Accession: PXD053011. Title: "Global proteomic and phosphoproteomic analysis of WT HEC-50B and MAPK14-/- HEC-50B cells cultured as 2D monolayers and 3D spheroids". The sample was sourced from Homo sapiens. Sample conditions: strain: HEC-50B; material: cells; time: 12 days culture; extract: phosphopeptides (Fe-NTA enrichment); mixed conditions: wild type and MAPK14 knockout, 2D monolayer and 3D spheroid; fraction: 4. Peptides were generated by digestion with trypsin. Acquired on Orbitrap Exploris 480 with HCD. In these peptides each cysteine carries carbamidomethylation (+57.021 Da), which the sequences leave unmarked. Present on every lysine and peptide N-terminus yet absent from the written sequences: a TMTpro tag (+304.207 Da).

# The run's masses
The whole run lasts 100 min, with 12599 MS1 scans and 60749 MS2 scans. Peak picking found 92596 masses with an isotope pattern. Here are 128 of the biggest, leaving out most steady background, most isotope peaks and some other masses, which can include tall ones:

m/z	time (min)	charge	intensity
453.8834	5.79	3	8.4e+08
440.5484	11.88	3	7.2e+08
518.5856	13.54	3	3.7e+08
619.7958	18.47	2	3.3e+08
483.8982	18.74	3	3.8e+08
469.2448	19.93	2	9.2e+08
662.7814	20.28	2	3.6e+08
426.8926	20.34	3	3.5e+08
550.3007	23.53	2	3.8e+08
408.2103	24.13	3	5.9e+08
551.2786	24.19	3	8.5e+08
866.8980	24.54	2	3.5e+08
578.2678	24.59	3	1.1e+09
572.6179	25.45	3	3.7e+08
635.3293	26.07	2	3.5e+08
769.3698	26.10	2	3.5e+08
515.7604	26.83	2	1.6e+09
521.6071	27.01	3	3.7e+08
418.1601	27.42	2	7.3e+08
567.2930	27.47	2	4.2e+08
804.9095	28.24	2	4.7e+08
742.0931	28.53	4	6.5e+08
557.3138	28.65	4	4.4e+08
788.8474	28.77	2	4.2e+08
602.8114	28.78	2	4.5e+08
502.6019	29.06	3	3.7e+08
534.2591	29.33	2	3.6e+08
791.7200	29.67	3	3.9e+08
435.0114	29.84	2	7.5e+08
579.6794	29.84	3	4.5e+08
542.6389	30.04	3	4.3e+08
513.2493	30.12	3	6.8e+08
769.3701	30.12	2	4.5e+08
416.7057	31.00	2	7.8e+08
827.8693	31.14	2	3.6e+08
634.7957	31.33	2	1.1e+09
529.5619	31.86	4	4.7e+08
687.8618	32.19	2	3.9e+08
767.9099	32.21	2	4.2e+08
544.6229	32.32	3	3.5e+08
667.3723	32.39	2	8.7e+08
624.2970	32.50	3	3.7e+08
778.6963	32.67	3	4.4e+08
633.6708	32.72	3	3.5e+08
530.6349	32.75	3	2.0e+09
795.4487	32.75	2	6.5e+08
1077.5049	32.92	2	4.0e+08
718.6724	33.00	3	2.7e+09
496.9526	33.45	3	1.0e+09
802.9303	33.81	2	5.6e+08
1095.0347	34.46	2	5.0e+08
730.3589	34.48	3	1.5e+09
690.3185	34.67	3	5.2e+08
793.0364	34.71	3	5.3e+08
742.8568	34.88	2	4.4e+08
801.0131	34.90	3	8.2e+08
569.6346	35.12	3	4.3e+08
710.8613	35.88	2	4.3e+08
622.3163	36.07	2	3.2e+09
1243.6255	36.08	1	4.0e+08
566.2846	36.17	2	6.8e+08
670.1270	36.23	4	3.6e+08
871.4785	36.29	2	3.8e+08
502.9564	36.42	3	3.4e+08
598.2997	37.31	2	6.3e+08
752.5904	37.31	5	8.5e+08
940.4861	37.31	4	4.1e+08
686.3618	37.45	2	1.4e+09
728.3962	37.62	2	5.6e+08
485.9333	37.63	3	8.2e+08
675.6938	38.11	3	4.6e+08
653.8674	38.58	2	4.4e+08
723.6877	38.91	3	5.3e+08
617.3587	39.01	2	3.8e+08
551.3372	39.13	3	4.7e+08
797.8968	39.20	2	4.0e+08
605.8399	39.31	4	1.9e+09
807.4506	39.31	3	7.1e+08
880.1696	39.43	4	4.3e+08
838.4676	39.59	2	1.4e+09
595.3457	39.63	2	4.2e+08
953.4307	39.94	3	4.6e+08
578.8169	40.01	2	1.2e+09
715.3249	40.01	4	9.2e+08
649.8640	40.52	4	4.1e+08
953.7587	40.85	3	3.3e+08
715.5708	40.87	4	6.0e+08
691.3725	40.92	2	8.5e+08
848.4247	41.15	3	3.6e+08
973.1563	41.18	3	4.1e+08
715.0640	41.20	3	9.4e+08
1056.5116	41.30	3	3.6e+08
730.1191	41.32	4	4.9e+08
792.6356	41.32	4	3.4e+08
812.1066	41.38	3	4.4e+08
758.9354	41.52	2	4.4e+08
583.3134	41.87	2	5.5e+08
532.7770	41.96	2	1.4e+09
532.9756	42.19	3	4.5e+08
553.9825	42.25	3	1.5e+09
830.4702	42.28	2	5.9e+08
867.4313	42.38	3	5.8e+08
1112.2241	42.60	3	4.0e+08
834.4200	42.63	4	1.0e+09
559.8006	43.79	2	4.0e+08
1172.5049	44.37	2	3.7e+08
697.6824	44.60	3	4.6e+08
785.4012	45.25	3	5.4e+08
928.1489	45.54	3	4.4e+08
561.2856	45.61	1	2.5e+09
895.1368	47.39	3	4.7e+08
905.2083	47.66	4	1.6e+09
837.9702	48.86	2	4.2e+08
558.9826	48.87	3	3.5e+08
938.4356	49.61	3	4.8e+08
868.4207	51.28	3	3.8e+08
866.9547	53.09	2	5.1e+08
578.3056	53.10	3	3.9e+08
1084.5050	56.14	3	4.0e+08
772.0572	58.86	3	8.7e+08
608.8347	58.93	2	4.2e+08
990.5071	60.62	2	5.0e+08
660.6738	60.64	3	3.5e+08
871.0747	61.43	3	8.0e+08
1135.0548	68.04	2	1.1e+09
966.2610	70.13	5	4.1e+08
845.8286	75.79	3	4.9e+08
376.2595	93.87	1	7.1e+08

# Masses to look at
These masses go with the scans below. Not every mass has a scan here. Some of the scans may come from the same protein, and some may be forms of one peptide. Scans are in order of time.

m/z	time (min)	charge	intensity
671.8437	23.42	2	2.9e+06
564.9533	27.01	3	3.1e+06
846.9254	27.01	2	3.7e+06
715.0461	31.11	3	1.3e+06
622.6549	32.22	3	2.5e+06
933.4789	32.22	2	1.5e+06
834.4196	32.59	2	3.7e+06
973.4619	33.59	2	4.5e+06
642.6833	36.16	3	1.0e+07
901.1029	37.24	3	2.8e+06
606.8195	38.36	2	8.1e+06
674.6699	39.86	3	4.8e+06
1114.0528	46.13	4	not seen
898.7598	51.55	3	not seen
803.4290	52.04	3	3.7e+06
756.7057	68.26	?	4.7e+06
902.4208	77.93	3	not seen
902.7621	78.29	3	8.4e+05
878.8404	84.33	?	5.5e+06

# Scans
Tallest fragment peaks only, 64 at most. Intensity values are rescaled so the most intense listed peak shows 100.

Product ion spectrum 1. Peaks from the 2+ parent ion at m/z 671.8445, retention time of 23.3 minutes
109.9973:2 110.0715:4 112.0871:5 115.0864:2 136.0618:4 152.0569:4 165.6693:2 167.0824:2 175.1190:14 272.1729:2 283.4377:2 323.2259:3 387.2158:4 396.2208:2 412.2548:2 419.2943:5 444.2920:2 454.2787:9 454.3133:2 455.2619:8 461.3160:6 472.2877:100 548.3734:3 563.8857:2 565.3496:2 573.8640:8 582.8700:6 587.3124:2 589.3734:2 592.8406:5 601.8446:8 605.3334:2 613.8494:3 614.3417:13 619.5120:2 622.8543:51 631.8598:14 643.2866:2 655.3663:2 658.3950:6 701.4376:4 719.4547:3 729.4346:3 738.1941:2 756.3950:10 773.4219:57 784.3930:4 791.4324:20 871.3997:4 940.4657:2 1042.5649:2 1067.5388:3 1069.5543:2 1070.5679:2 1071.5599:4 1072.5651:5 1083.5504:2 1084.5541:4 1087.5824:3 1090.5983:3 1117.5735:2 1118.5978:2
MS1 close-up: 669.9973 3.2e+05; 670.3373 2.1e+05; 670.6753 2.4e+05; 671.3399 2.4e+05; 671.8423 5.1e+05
ID: RQS[+79.9663]DPSIR [80%]; else another sequence or form [20%]
From: Probable ribonuclease ZC3H12C (ZC3H12C, Q9C0D7) (or a close relative), if the peptide is right
Assigned peaks:
112.0871 → R-NH3 immonium
175.1190 → y1
387.2158 → b4-H3PO4++
454.2787 → y4-H2O
455.2619 → y4-NH3
461.3160 → b1
472.2877 → y4
587.3124 → y5
589.3734 → b2
622.8543 → precursor-H3PO4++
658.3950 → b3-H3PO4
773.4219 → b4-H3PO4
784.3930 → y7-H3PO4
871.3997 → b4

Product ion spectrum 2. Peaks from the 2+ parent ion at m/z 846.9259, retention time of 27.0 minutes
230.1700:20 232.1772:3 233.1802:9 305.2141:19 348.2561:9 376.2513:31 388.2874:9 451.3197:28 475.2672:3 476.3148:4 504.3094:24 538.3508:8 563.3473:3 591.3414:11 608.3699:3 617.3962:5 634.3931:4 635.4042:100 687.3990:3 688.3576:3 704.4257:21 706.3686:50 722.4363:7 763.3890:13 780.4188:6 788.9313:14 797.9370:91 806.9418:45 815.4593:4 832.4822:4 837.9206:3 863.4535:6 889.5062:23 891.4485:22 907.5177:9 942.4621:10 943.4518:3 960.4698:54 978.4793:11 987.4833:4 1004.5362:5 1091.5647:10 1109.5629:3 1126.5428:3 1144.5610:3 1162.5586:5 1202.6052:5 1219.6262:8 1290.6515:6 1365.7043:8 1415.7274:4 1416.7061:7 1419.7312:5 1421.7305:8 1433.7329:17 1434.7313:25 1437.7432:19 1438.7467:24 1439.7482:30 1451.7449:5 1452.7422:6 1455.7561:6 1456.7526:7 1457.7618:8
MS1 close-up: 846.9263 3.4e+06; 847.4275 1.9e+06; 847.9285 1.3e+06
ID: AQSDGQS[+79.9663]PSK [99%]
From: A-kinase anchor protein 9 (AKAP9, Q99996)
Assigned peaks:
305.2141 → intact tag
348.2561 → a1
376.2513 → b1
451.3197 → y1
476.3148 → a2
504.3094 → b2
538.3508 → y2
563.3473 → a3
591.3414 → b3
617.3962 → y3-H2O
635.4042 → y3
688.3576 → b4-H2O
704.4257 → y4-H3PO4
706.3686 → b4
763.3890 → b5
797.9370 → precursor-H3PO4++
832.4822 → y5-H3PO4
837.9206 → precursor-H2O++
863.4535 → a6
889.5062 → y6-H3PO4
891.4485 → b6
960.4698 → b7-H3PO4
987.4833 → y6
1004.5362 → y7-H3PO4
1091.5647 → y8-H3PO4
1144.5610 → b9-H3PO4
1219.6262 → y9-H3PO4

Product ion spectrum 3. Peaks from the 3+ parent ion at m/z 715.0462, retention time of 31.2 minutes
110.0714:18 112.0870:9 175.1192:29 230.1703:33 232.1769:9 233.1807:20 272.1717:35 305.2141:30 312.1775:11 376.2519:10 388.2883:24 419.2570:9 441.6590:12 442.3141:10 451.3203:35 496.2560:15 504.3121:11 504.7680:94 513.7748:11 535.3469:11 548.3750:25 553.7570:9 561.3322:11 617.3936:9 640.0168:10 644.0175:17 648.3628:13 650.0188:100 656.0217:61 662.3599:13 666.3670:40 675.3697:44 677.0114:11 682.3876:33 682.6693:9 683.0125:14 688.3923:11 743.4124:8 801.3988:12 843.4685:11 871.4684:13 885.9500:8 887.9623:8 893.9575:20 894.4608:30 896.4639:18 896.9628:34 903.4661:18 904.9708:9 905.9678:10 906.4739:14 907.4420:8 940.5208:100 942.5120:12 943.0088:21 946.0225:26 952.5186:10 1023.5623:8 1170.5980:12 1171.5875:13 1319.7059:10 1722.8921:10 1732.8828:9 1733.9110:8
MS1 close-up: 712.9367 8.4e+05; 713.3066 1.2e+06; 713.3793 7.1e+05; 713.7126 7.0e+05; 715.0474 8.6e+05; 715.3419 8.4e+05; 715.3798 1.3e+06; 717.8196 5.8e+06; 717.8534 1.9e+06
ID: GGAASGSDS[+79.9663]ADKK [80%]; else GGAASGS[+79.9663]DSADKK [5%]
These differ only in where the modification sits.
From: Peptidyl-prolyl cis-trans isomerase NIMA-interacting 4 (PIN4, Q9Y237)
Assigned peaks (top candidate):
305.2141 → intact tag
419.2570 → b2
442.3141 → y2++
451.3203 → y1
535.3469 → y4++
561.3322 → b4
648.3628 → b5
682.3876 → precursor-H3PO4+++
907.4420 → b8

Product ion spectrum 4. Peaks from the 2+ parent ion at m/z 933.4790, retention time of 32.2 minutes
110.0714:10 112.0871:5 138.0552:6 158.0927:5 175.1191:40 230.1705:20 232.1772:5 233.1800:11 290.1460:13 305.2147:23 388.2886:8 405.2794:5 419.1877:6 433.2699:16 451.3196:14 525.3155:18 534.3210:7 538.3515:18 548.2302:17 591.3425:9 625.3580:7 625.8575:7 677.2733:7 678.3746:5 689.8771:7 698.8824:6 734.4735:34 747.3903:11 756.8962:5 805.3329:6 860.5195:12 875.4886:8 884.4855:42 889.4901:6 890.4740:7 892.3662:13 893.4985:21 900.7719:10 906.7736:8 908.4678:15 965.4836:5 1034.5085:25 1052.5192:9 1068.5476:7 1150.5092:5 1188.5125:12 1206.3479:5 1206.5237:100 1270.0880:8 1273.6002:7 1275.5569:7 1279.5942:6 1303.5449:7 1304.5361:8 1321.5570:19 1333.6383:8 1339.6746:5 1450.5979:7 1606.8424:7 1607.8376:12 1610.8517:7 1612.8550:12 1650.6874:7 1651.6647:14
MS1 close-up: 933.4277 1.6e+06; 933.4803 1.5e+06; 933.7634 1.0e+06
ID: GTQSTEGS[+79.9663]PVSK [99%]
From: Protein FAM83D (FAM83D, Q9H4H8)
Assigned peaks:
305.2147 → intact tag
451.3196 → y1
538.3515 → y2
591.3425 → b3
678.3746 → b4
734.4735 → y4
860.5195 → y6-H3PO4
884.4855 → precursor-H3PO4++
908.4678 → b6
965.4836 → b7
1034.5085 → b8-H3PO4

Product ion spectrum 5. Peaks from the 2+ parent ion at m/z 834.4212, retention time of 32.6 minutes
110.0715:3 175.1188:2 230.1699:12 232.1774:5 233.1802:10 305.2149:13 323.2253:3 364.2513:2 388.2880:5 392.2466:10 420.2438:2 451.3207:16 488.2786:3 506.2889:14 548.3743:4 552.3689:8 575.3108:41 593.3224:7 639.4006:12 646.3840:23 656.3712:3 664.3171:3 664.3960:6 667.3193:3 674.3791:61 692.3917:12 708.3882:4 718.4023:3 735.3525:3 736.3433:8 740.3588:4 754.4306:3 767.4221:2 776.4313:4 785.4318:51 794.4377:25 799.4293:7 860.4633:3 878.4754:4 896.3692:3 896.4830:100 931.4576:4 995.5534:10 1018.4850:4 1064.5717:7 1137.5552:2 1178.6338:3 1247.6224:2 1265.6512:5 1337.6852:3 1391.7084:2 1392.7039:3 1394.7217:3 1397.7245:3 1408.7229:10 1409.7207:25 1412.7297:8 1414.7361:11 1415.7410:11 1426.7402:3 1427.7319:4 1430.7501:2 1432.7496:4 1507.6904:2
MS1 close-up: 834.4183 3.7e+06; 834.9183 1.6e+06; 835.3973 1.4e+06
ID: SNS[+79.9663]VPCSTK [99%]
From: Probable ribonuclease ZC3H12C (ZC3H12C, Q9C0D7)
Assigned peaks:
305.2149 → intact tag
364.2513 → a1
392.2466 → b1
451.3207 → y1
488.2786 → b2-H2O
506.2889 → b2
552.3689 → y2
575.3108 → b3-H3PO4
639.4006 → y3
674.3791 → b4-H3PO4
785.4318 → precursor-H3PO4++
799.4293 → y4
878.4754 → y5-H2O
896.4830 → y5
931.4576 → b6-H3PO4
995.5534 → y6
1064.5717 → y7-H3PO4

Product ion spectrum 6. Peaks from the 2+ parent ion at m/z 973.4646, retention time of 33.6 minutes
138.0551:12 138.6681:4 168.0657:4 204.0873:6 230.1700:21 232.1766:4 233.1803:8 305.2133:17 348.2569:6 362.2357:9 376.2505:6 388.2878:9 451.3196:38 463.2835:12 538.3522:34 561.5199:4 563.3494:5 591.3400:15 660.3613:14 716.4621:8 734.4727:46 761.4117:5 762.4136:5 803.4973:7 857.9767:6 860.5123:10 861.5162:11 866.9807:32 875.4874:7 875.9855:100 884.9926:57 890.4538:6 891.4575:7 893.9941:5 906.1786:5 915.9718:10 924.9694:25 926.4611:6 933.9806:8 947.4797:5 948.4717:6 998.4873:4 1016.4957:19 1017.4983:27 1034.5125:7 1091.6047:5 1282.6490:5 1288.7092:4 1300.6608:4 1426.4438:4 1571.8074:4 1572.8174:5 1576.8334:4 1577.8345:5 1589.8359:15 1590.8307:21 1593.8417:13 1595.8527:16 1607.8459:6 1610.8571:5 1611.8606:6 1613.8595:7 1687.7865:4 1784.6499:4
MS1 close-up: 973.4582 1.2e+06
Relative to scan 4, this peptide measures about 79.97 Da heavier. Shared peaks include scan 4's b3, y1, y2 and y4.
ID: GTQS[+79.9663]TEGS[+79.9663]PVSK [70%]; else GTQST[+79.9663]EGS[+79.9663]PVSK [25%]
These differ only in where the modification sits.
From: Protein FAM83D (FAM83D, Q9H4H8)
Assigned peaks (top candidate):
305.2133 → intact tag
362.2357 → b1
451.3196 → y1
463.2835 → b2
538.3522 → y2
563.3494 → a3
591.3400 → b3
660.3613 → b4-H3PO4
716.4621 → y4-H2O
734.4727 → y4
761.4117 → b5-H3PO4
803.4973 → y5-H3PO4
860.5123 → y6-H3PO4
890.4538 → b6-H3PO4
947.4797 → b7-H3PO4

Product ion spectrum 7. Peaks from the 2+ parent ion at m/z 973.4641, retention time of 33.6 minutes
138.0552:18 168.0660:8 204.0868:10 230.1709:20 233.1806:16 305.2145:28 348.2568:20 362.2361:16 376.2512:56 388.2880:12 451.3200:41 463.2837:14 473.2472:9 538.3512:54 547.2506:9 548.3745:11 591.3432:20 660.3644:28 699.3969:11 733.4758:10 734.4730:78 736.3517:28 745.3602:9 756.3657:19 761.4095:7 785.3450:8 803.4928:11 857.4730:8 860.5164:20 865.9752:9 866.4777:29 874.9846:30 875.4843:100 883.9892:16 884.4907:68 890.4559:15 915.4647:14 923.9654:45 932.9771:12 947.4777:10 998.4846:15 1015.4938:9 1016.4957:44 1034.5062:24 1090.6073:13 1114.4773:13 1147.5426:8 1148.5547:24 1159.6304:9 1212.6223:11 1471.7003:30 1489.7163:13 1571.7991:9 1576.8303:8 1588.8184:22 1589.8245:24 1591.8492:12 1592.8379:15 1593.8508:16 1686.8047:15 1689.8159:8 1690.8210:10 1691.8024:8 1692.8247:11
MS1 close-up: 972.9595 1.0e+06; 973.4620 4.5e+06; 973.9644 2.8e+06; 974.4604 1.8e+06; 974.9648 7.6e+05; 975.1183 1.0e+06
Relative to scan 4, the neutral mass is about 79.97 Da heavier. The peaks in common include scan 4's b3, y1, y2 and y4.
ID: GTQS[+79.9663]TEGS[+79.9663]PVSK [98%]
From: Protein FAM83D (FAM83D, Q9H4H8)
Assigned peaks:
305.2145 → intact tag
362.2361 → b1
451.3200 → y1
463.2837 → b2
538.3512 → y2
591.3432 → b3
660.3644 → b4-H3PO4
734.4730 → y4
761.4095 → b5-H3PO4
803.4928 → y5-H3PO4
860.5164 → y6-H3PO4
890.4559 → b6-H3PO4
947.4777 → b7-H3PO4
1090.6073 → y8-H3PO4
1114.4773 → b8-H3PO4

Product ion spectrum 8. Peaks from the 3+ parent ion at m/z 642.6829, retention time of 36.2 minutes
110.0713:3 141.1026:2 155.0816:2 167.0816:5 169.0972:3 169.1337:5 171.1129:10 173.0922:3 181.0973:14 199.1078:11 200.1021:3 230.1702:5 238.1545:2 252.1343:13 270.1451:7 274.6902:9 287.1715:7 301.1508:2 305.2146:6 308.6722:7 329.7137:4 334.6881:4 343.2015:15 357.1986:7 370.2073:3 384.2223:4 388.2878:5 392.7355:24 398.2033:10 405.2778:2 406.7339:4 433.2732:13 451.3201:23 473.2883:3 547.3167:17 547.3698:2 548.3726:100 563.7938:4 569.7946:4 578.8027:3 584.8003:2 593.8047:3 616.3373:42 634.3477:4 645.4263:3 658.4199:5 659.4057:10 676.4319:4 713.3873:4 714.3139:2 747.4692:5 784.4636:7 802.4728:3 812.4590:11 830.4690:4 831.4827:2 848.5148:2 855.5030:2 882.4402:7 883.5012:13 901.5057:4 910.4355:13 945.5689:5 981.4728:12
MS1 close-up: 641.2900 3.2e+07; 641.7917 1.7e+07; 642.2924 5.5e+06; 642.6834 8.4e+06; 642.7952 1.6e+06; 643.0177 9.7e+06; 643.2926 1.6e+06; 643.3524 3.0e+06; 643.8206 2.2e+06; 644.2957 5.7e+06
ID: QNS[+79.9663]PVAPTAQPK [99%]
From: Coiled-coil and C2 domain-containing protein 1A (CC2D1A, Q6P1N0)
Assigned peaks:
141.1026 → int(AP-CO)
155.0816 → int(TA-H2O)
169.0972 → int(AP)
171.1129 → int(VA)
173.0922 → int(TA)
181.0973 → int(PT-H2O)
199.1078 → int(PT)
200.1021 → int(AQ)
252.1343 → int(APT-H2O)
270.1451 → int(APT)
274.6902 → y2++
301.1508 → int(TAQ)
305.2146 → intact tag
398.2033 → int(PTAQ)
405.2778 → a1
433.2732 → b1
451.3201 → y1
473.2883 → y6++
547.3167 → b2
548.3726 → y2
616.3373 → b3-H3PO4
658.4199 → y3-H2O
659.4057 → y3-NH3
676.4319 → y3
713.3873 → b4-H3PO4
714.3139 → b3
747.4692 → y4
812.4590 → b5-H3PO4
831.4827 → y5-NH3
848.5148 → y5
882.4402 → a5
883.5012 → b6-H3PO4
910.4355 → b5
945.5689 → y6
981.4728 → b6

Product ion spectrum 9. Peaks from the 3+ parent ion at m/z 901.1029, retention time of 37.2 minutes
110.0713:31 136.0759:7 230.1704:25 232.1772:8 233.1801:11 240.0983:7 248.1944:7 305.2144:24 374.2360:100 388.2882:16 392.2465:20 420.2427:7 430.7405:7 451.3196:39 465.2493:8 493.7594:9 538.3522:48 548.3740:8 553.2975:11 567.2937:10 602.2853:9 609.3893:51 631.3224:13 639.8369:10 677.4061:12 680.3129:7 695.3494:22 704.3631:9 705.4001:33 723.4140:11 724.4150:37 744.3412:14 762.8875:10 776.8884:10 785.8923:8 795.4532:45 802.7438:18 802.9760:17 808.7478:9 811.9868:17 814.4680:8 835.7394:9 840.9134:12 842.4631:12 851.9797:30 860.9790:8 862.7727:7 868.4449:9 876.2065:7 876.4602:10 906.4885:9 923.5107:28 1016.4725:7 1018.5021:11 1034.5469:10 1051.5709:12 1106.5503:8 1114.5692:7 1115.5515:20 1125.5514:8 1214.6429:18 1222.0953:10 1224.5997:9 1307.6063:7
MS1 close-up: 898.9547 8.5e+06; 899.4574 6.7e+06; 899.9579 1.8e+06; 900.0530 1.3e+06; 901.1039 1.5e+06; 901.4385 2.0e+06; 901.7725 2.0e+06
ID: SPPHHS[+79.9663]GFQQYQQADASK [60%]; else S[+79.9663]PPHHSGFQQYQQADASK [35%]
These differ only in where the modification sits.
From: Nonsense-mediated mRNA decay factor SMG7 (SMG7, Q92540)
Assigned peaks (top candidate):
110.0713 → H immonium
136.0759 → Y immonium
305.2144 → intact tag
392.2465 → b1
430.7405 → b5++
451.3196 → y1
465.2493 → b6-H3PO4++
493.7594 → b7-H3PO4++
538.3522 → y2
567.2937 → b8-H3PO4++
609.3893 → y3
631.3224 → b9-H3PO4++
680.3129 → b9++
695.3494 → b10-H3PO4++
705.4001 → b4-H2O
723.4140 → b4
724.4150 → y4
744.3412 → b10++
776.8884 → b11-H3PO4++
795.4532 → y5
840.9134 → b12-H3PO4++
842.4631 → b5-H2O
868.4449 → precursor-H3PO4+++
906.4885 → y6-NH3
923.5107 → y6
1034.5469 → y7-NH3
1051.5709 → y7
1106.5503 → y17-H3PO4++
1214.6429 → y8

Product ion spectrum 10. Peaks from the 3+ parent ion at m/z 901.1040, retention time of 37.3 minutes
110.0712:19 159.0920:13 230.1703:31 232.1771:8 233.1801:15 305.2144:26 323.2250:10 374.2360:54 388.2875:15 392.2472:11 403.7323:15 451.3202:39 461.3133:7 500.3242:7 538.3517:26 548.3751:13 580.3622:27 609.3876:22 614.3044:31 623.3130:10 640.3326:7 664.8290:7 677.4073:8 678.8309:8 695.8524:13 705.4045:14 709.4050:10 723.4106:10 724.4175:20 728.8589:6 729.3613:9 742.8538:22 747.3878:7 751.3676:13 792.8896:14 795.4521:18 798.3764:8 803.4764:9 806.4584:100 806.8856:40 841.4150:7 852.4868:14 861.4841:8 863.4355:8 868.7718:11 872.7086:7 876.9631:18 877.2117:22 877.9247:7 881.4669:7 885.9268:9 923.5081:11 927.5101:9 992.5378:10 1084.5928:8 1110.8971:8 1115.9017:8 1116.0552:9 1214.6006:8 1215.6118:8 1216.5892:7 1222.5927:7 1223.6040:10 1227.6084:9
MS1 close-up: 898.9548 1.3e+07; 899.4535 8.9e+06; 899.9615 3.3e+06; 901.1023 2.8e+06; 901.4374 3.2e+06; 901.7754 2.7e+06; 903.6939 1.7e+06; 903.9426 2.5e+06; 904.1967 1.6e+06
ID: SPPHHSGFQQY[+79.9663]QQADASK [45%]; else SPPHHS[+79.9663]GFQQYQQADASK [45%]; else S[+79.9663]PPHHSGFQQYQQADASK [10%]
These differ only in where the modification sits.
From: Nonsense-mediated mRNA decay factor SMG7 (SMG7, Q92540)
Assigned peaks (top candidate):
110.0712 → H immonium
305.2144 → intact tag
392.2472 → b1
451.3202 → y1
538.3517 → y2
609.3876 → y3
640.3326 → b9++
695.8524 → b10-NH3++
705.4045 → b4-H2O
723.4106 → b4
724.4175 → y4
795.4521 → y5
923.5081 → y6

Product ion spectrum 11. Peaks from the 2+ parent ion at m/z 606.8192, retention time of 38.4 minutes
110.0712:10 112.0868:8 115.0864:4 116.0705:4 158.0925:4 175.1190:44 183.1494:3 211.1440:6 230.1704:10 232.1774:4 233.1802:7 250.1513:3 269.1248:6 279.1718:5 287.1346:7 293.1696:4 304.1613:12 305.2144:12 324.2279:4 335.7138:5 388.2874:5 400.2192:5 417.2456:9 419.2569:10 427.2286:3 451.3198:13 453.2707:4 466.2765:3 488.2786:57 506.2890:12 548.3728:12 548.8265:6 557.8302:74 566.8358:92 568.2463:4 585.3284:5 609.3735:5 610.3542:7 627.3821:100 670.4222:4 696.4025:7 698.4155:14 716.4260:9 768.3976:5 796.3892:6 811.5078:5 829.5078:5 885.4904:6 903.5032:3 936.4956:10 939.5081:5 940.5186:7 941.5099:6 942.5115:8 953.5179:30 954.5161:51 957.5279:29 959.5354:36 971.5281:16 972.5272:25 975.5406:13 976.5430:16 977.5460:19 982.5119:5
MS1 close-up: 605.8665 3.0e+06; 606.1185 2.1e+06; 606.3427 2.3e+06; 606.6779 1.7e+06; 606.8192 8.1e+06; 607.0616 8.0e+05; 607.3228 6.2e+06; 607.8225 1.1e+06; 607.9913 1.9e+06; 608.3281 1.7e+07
ID: NS[+79.9663]PLLER [99%]
From: Isoform 13 of Serine/threonine-protein kinase MARK2 (MARK2, Q7KZI7-13) (or a close relative)
Assigned peaks:
112.0868 → R-NH3 immonium
158.0925 → y1-NH3
175.1190 → y1
183.1494 → int(PL-CO)
211.1440 → int(PL)
287.1346 → y2-NH3
304.1613 → y2
305.2144 → intact tag
324.2279 → int(PLL)
400.2192 → y3-NH3
417.2456 → y3
419.2569 → b1
453.2707 → int(PLLE)
488.2786 → b2-H3PO4
557.8302 → precursor-H3PO4++
568.2463 → b2-H2O
585.3284 → b3-H3PO4
609.3735 → y5-H2O
610.3542 → y5-NH3
627.3821 → y5
696.4025 → y6-H3PO4
698.4155 → b4-H3PO4
768.3976 → a4
796.3892 → b4

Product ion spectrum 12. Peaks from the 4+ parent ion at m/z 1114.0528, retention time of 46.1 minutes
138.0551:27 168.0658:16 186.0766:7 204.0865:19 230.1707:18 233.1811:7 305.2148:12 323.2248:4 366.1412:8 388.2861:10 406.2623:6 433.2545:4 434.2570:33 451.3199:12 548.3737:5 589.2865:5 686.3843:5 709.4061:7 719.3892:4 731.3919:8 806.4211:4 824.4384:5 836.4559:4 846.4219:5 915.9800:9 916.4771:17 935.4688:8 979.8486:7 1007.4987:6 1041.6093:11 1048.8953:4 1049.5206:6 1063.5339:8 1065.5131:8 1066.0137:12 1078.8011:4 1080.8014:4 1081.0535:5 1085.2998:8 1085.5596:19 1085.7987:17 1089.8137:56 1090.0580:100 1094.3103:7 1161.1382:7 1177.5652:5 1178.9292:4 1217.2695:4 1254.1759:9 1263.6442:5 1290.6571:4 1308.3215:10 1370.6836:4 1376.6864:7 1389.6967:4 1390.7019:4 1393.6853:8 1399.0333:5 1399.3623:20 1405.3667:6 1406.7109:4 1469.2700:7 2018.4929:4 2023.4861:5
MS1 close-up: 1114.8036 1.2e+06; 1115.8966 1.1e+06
ID: EPTSSEQGGLEGSGSAAGEGKPALSEEERQEQT[+79.9663]K [45%]; else EPTSSEQGGLEGSGSAAGEGKPALS[+79.9663]EEERQEQTK [35%]; else another sequence or form [20%]
These differ only in where the modification sits.
From: UBX domain-containing protein 1 (UBXN1, Q04323), if the peptide is right
Assigned peaks (top candidate):
305.2148 → intact tag
406.2623 → a1
434.2570 → b1
451.3199 → y1
719.3892 → b4
806.4211 → b5
915.9800 → y13-H3PO4++
916.4771 → y13-H3PO4++ M+1
935.4688 → b6
1177.5652 → b9
1290.6571 → b10

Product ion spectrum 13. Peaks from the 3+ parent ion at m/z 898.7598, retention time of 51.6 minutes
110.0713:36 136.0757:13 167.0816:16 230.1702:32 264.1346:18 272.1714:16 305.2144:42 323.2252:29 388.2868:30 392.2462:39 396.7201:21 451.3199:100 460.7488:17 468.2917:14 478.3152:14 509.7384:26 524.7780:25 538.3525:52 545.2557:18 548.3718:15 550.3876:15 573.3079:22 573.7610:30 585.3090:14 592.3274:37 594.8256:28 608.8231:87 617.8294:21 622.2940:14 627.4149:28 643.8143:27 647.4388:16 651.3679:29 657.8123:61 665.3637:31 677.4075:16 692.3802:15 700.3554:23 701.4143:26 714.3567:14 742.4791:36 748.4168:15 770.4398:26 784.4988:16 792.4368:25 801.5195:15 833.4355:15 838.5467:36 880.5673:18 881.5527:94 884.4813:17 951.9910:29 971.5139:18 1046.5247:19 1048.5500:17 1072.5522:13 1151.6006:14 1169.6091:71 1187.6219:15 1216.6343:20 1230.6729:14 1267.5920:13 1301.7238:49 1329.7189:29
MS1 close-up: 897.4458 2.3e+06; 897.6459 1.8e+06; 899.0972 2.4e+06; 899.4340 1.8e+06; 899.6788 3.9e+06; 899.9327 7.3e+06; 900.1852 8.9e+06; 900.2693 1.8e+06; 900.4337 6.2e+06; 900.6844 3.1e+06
ID: RFS[+79.9663]DQAGPAIPTSNS[+79.9663]YSK [90%]
From: Isoform 13 of Serine/threonine-protein kinase MARK2 (MARK2, Q7KZI7-13)
Assigned peaks:
136.0757 → Y immonium
305.2144 → intact tag
396.7201 → b4-H3PO4++
451.3199 → y1
460.7488 → b5-H3PO4++
509.7384 → b5++
524.7780 → b7-H3PO4++
538.3525 → y2
545.2557 → b6++
573.3079 → b8-H3PO4++
585.3090 → y8-H3PO4++
608.8231 → b9-H3PO4++
622.2940 → b8++
657.8123 → b9++
665.3637 → b10-H3PO4++
677.4075 → b3-H3PO4
701.4143 → y3
714.3567 → b10++
770.4398 → y4-H3PO4
792.4368 → b4-H3PO4
884.4813 → y5-H3PO4
971.5139 → y6-H3PO4
1048.5500 → b7-H3PO4
1072.5522 → y7-H3PO4
1169.6091 → y8-H3PO4
1216.6343 → b9-H3PO4
1267.5920 → y8
1329.7189 → b10-H3PO4

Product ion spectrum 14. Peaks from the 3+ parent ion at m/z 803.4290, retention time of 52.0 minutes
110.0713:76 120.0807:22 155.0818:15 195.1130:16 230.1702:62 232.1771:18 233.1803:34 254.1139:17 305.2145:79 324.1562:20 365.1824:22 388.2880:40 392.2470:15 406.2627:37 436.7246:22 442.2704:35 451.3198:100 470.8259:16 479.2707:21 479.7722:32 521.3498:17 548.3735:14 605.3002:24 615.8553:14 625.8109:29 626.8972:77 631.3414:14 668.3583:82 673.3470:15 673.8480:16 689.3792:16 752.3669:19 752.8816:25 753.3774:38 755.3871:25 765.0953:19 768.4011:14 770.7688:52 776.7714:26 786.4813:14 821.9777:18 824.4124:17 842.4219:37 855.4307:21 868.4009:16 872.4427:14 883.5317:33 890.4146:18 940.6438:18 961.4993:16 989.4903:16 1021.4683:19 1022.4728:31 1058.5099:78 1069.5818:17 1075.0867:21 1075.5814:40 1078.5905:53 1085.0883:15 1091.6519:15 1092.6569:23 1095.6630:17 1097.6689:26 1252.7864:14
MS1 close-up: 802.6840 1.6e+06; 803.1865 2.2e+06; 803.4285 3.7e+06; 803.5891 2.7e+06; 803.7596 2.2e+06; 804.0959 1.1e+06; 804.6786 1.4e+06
ID: TFDSSFS[+79.9663]PNTGKK [99%]
From: Non-selective voltage-gated ion channel VDAC1 (VDAC1, P21796)
Assigned peaks:
120.0807 → F immonium
305.2145 → intact tag
406.2627 → b1
451.3198 → y1
470.8259 → y3++
521.3498 → y4++
626.8972 → y6++
668.3583 → b3
755.3871 → b4
770.7688 → precursor-H3PO4+++
821.9777 → y10-H3PO4++
824.4124 → b5-H2O
842.4219 → b5
940.6438 → y3
961.4993 → a6
989.4903 → b6
1058.5099 → b7-H3PO4
1252.7864 → y6

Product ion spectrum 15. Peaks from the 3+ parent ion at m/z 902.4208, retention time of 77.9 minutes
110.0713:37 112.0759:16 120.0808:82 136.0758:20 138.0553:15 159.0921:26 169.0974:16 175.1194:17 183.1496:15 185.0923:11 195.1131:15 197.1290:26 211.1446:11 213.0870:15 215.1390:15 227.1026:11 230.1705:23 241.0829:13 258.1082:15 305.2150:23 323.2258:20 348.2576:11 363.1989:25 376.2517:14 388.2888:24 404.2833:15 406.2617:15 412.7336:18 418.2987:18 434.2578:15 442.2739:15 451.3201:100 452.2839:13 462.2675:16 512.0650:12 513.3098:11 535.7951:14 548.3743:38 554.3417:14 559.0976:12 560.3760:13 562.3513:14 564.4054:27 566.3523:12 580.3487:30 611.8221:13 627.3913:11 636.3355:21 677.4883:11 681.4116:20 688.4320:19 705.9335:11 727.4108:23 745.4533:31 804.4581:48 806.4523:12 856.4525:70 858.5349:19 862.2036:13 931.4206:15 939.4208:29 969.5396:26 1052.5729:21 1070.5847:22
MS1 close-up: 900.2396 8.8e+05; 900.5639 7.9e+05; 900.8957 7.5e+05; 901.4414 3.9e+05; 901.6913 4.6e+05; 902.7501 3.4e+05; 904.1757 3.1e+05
ID: FQFELTLEEDGES[+79.9663]DTEK [75%]; else another sequence or form [25%]
From: 3',5'-cyclic-AMP phosphodiesterase 4D (PDE4D, Q08499), if the peptide is right
Assigned peaks:
120.0808 → F immonium
305.2150 → intact tag
451.3201 → y1
452.2839 → b1
562.3513 → y2-H2O
681.4116 → y3
727.4108 → b3
856.4525 → b4
969.5396 → b5
1052.5729 → b6-H2O
1070.5847 → b6

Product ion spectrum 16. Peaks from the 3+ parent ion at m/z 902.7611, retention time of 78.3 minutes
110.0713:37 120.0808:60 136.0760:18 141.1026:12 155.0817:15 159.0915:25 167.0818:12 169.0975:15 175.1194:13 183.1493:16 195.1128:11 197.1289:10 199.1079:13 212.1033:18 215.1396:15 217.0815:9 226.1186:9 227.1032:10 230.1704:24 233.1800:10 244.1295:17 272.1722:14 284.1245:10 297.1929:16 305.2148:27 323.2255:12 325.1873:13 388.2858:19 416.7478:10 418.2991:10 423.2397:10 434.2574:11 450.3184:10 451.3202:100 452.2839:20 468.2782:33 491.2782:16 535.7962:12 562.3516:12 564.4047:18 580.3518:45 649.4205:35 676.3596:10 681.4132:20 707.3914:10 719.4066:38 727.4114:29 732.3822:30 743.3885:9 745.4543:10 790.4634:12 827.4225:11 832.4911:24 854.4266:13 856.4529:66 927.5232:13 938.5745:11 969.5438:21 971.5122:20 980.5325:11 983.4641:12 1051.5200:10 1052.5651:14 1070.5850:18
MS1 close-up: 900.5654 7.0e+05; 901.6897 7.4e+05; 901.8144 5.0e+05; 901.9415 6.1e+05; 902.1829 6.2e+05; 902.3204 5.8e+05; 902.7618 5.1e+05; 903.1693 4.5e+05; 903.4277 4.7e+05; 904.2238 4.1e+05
ID: FQFELTLEEDGES[+79.9663]DTEK picked at isotope +1 [95%]
From: 3',5'-cyclic-AMP phosphodiesterase 4D (PDE4D, Q08499)
Assigned peaks:
120.0808 → F immonium
305.2148 → intact tag
451.3202 → y1
452.2839 → b1
562.3516 → y2-H2O
681.4132 → y3
727.4114 → b3
856.4529 → b4
969.5438 → b5
1051.5200 → y7-H3PO4
1052.5651 → b6-H2O
1070.5850 → b6

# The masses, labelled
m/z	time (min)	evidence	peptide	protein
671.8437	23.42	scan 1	RQS[+79.9663]DPSIR (uncertain)	ZC3H12C (or a close relative), if the peptide is right
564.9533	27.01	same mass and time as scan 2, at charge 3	AQSDGQS[+79.9663]PSK	AKAP9
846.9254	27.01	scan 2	AQSDGQS[+79.9663]PSK	AKAP9
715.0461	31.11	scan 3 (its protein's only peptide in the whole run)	GGAASGSDS[+79.9663]ADKK (site uncertain)	PIN4 (rests on one peptide)
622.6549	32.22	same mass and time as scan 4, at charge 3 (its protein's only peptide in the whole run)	GTQSTEGS[+79.9663]PVSK	FAM83D (rests on one peptide)
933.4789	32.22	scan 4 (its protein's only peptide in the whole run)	GTQSTEGS[+79.9663]PVSK	FAM83D (rests on one peptide)
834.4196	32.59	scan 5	SNS[+79.9663]VPCSTK	ZC3H12C
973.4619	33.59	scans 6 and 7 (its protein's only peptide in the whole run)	GTQS[+79.9663]TEGS[+79.9663]PVSK	FAM83D (rests on one peptide)
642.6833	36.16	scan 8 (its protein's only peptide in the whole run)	QNS[+79.9663]PVAPTAQPK	CC2D1A (rests on one peptide)
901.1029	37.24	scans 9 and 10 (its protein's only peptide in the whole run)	SPPHHS[+79.9663]GFQQYQQADASK (site uncertain)	SMG7 (rests on one peptide)
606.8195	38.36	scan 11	NS[+79.9663]PLLER	MARK2 (or a close relative)
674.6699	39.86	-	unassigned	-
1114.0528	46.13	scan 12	EPTSSEQGGLEGSGSAAGEGKPALSEEERQEQT[+79.9663]K (only a guess)	UBXN1, if the peptide is right
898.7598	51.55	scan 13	RFS[+79.9663]DQAGPAIPTSNS[+79.9663]YSK	MARK2
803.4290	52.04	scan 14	TFDSSFS[+79.9663]PNTGKK	VDAC1
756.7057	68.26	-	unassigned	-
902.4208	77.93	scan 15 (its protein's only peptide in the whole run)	FQFELTLEEDGES[+79.9663]DTEK (uncertain)	PDE4D, if the peptide is right (rests on one peptide)
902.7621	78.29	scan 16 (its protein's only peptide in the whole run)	FQFELTLEEDGES[+79.9663]DTEK picked at isotope +1	PDE4D (rests on one peptide)
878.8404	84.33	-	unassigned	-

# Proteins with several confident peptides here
- Scans 11 and 13: 2 peptides of Isoform 13 of Serine/threonine-protein kinase MARK2 (MARK2, Q7KZI7-13). These scans cover residues 374-391 and 451-457 of its 691 residues. 1 of the peptides could also come from a close relative.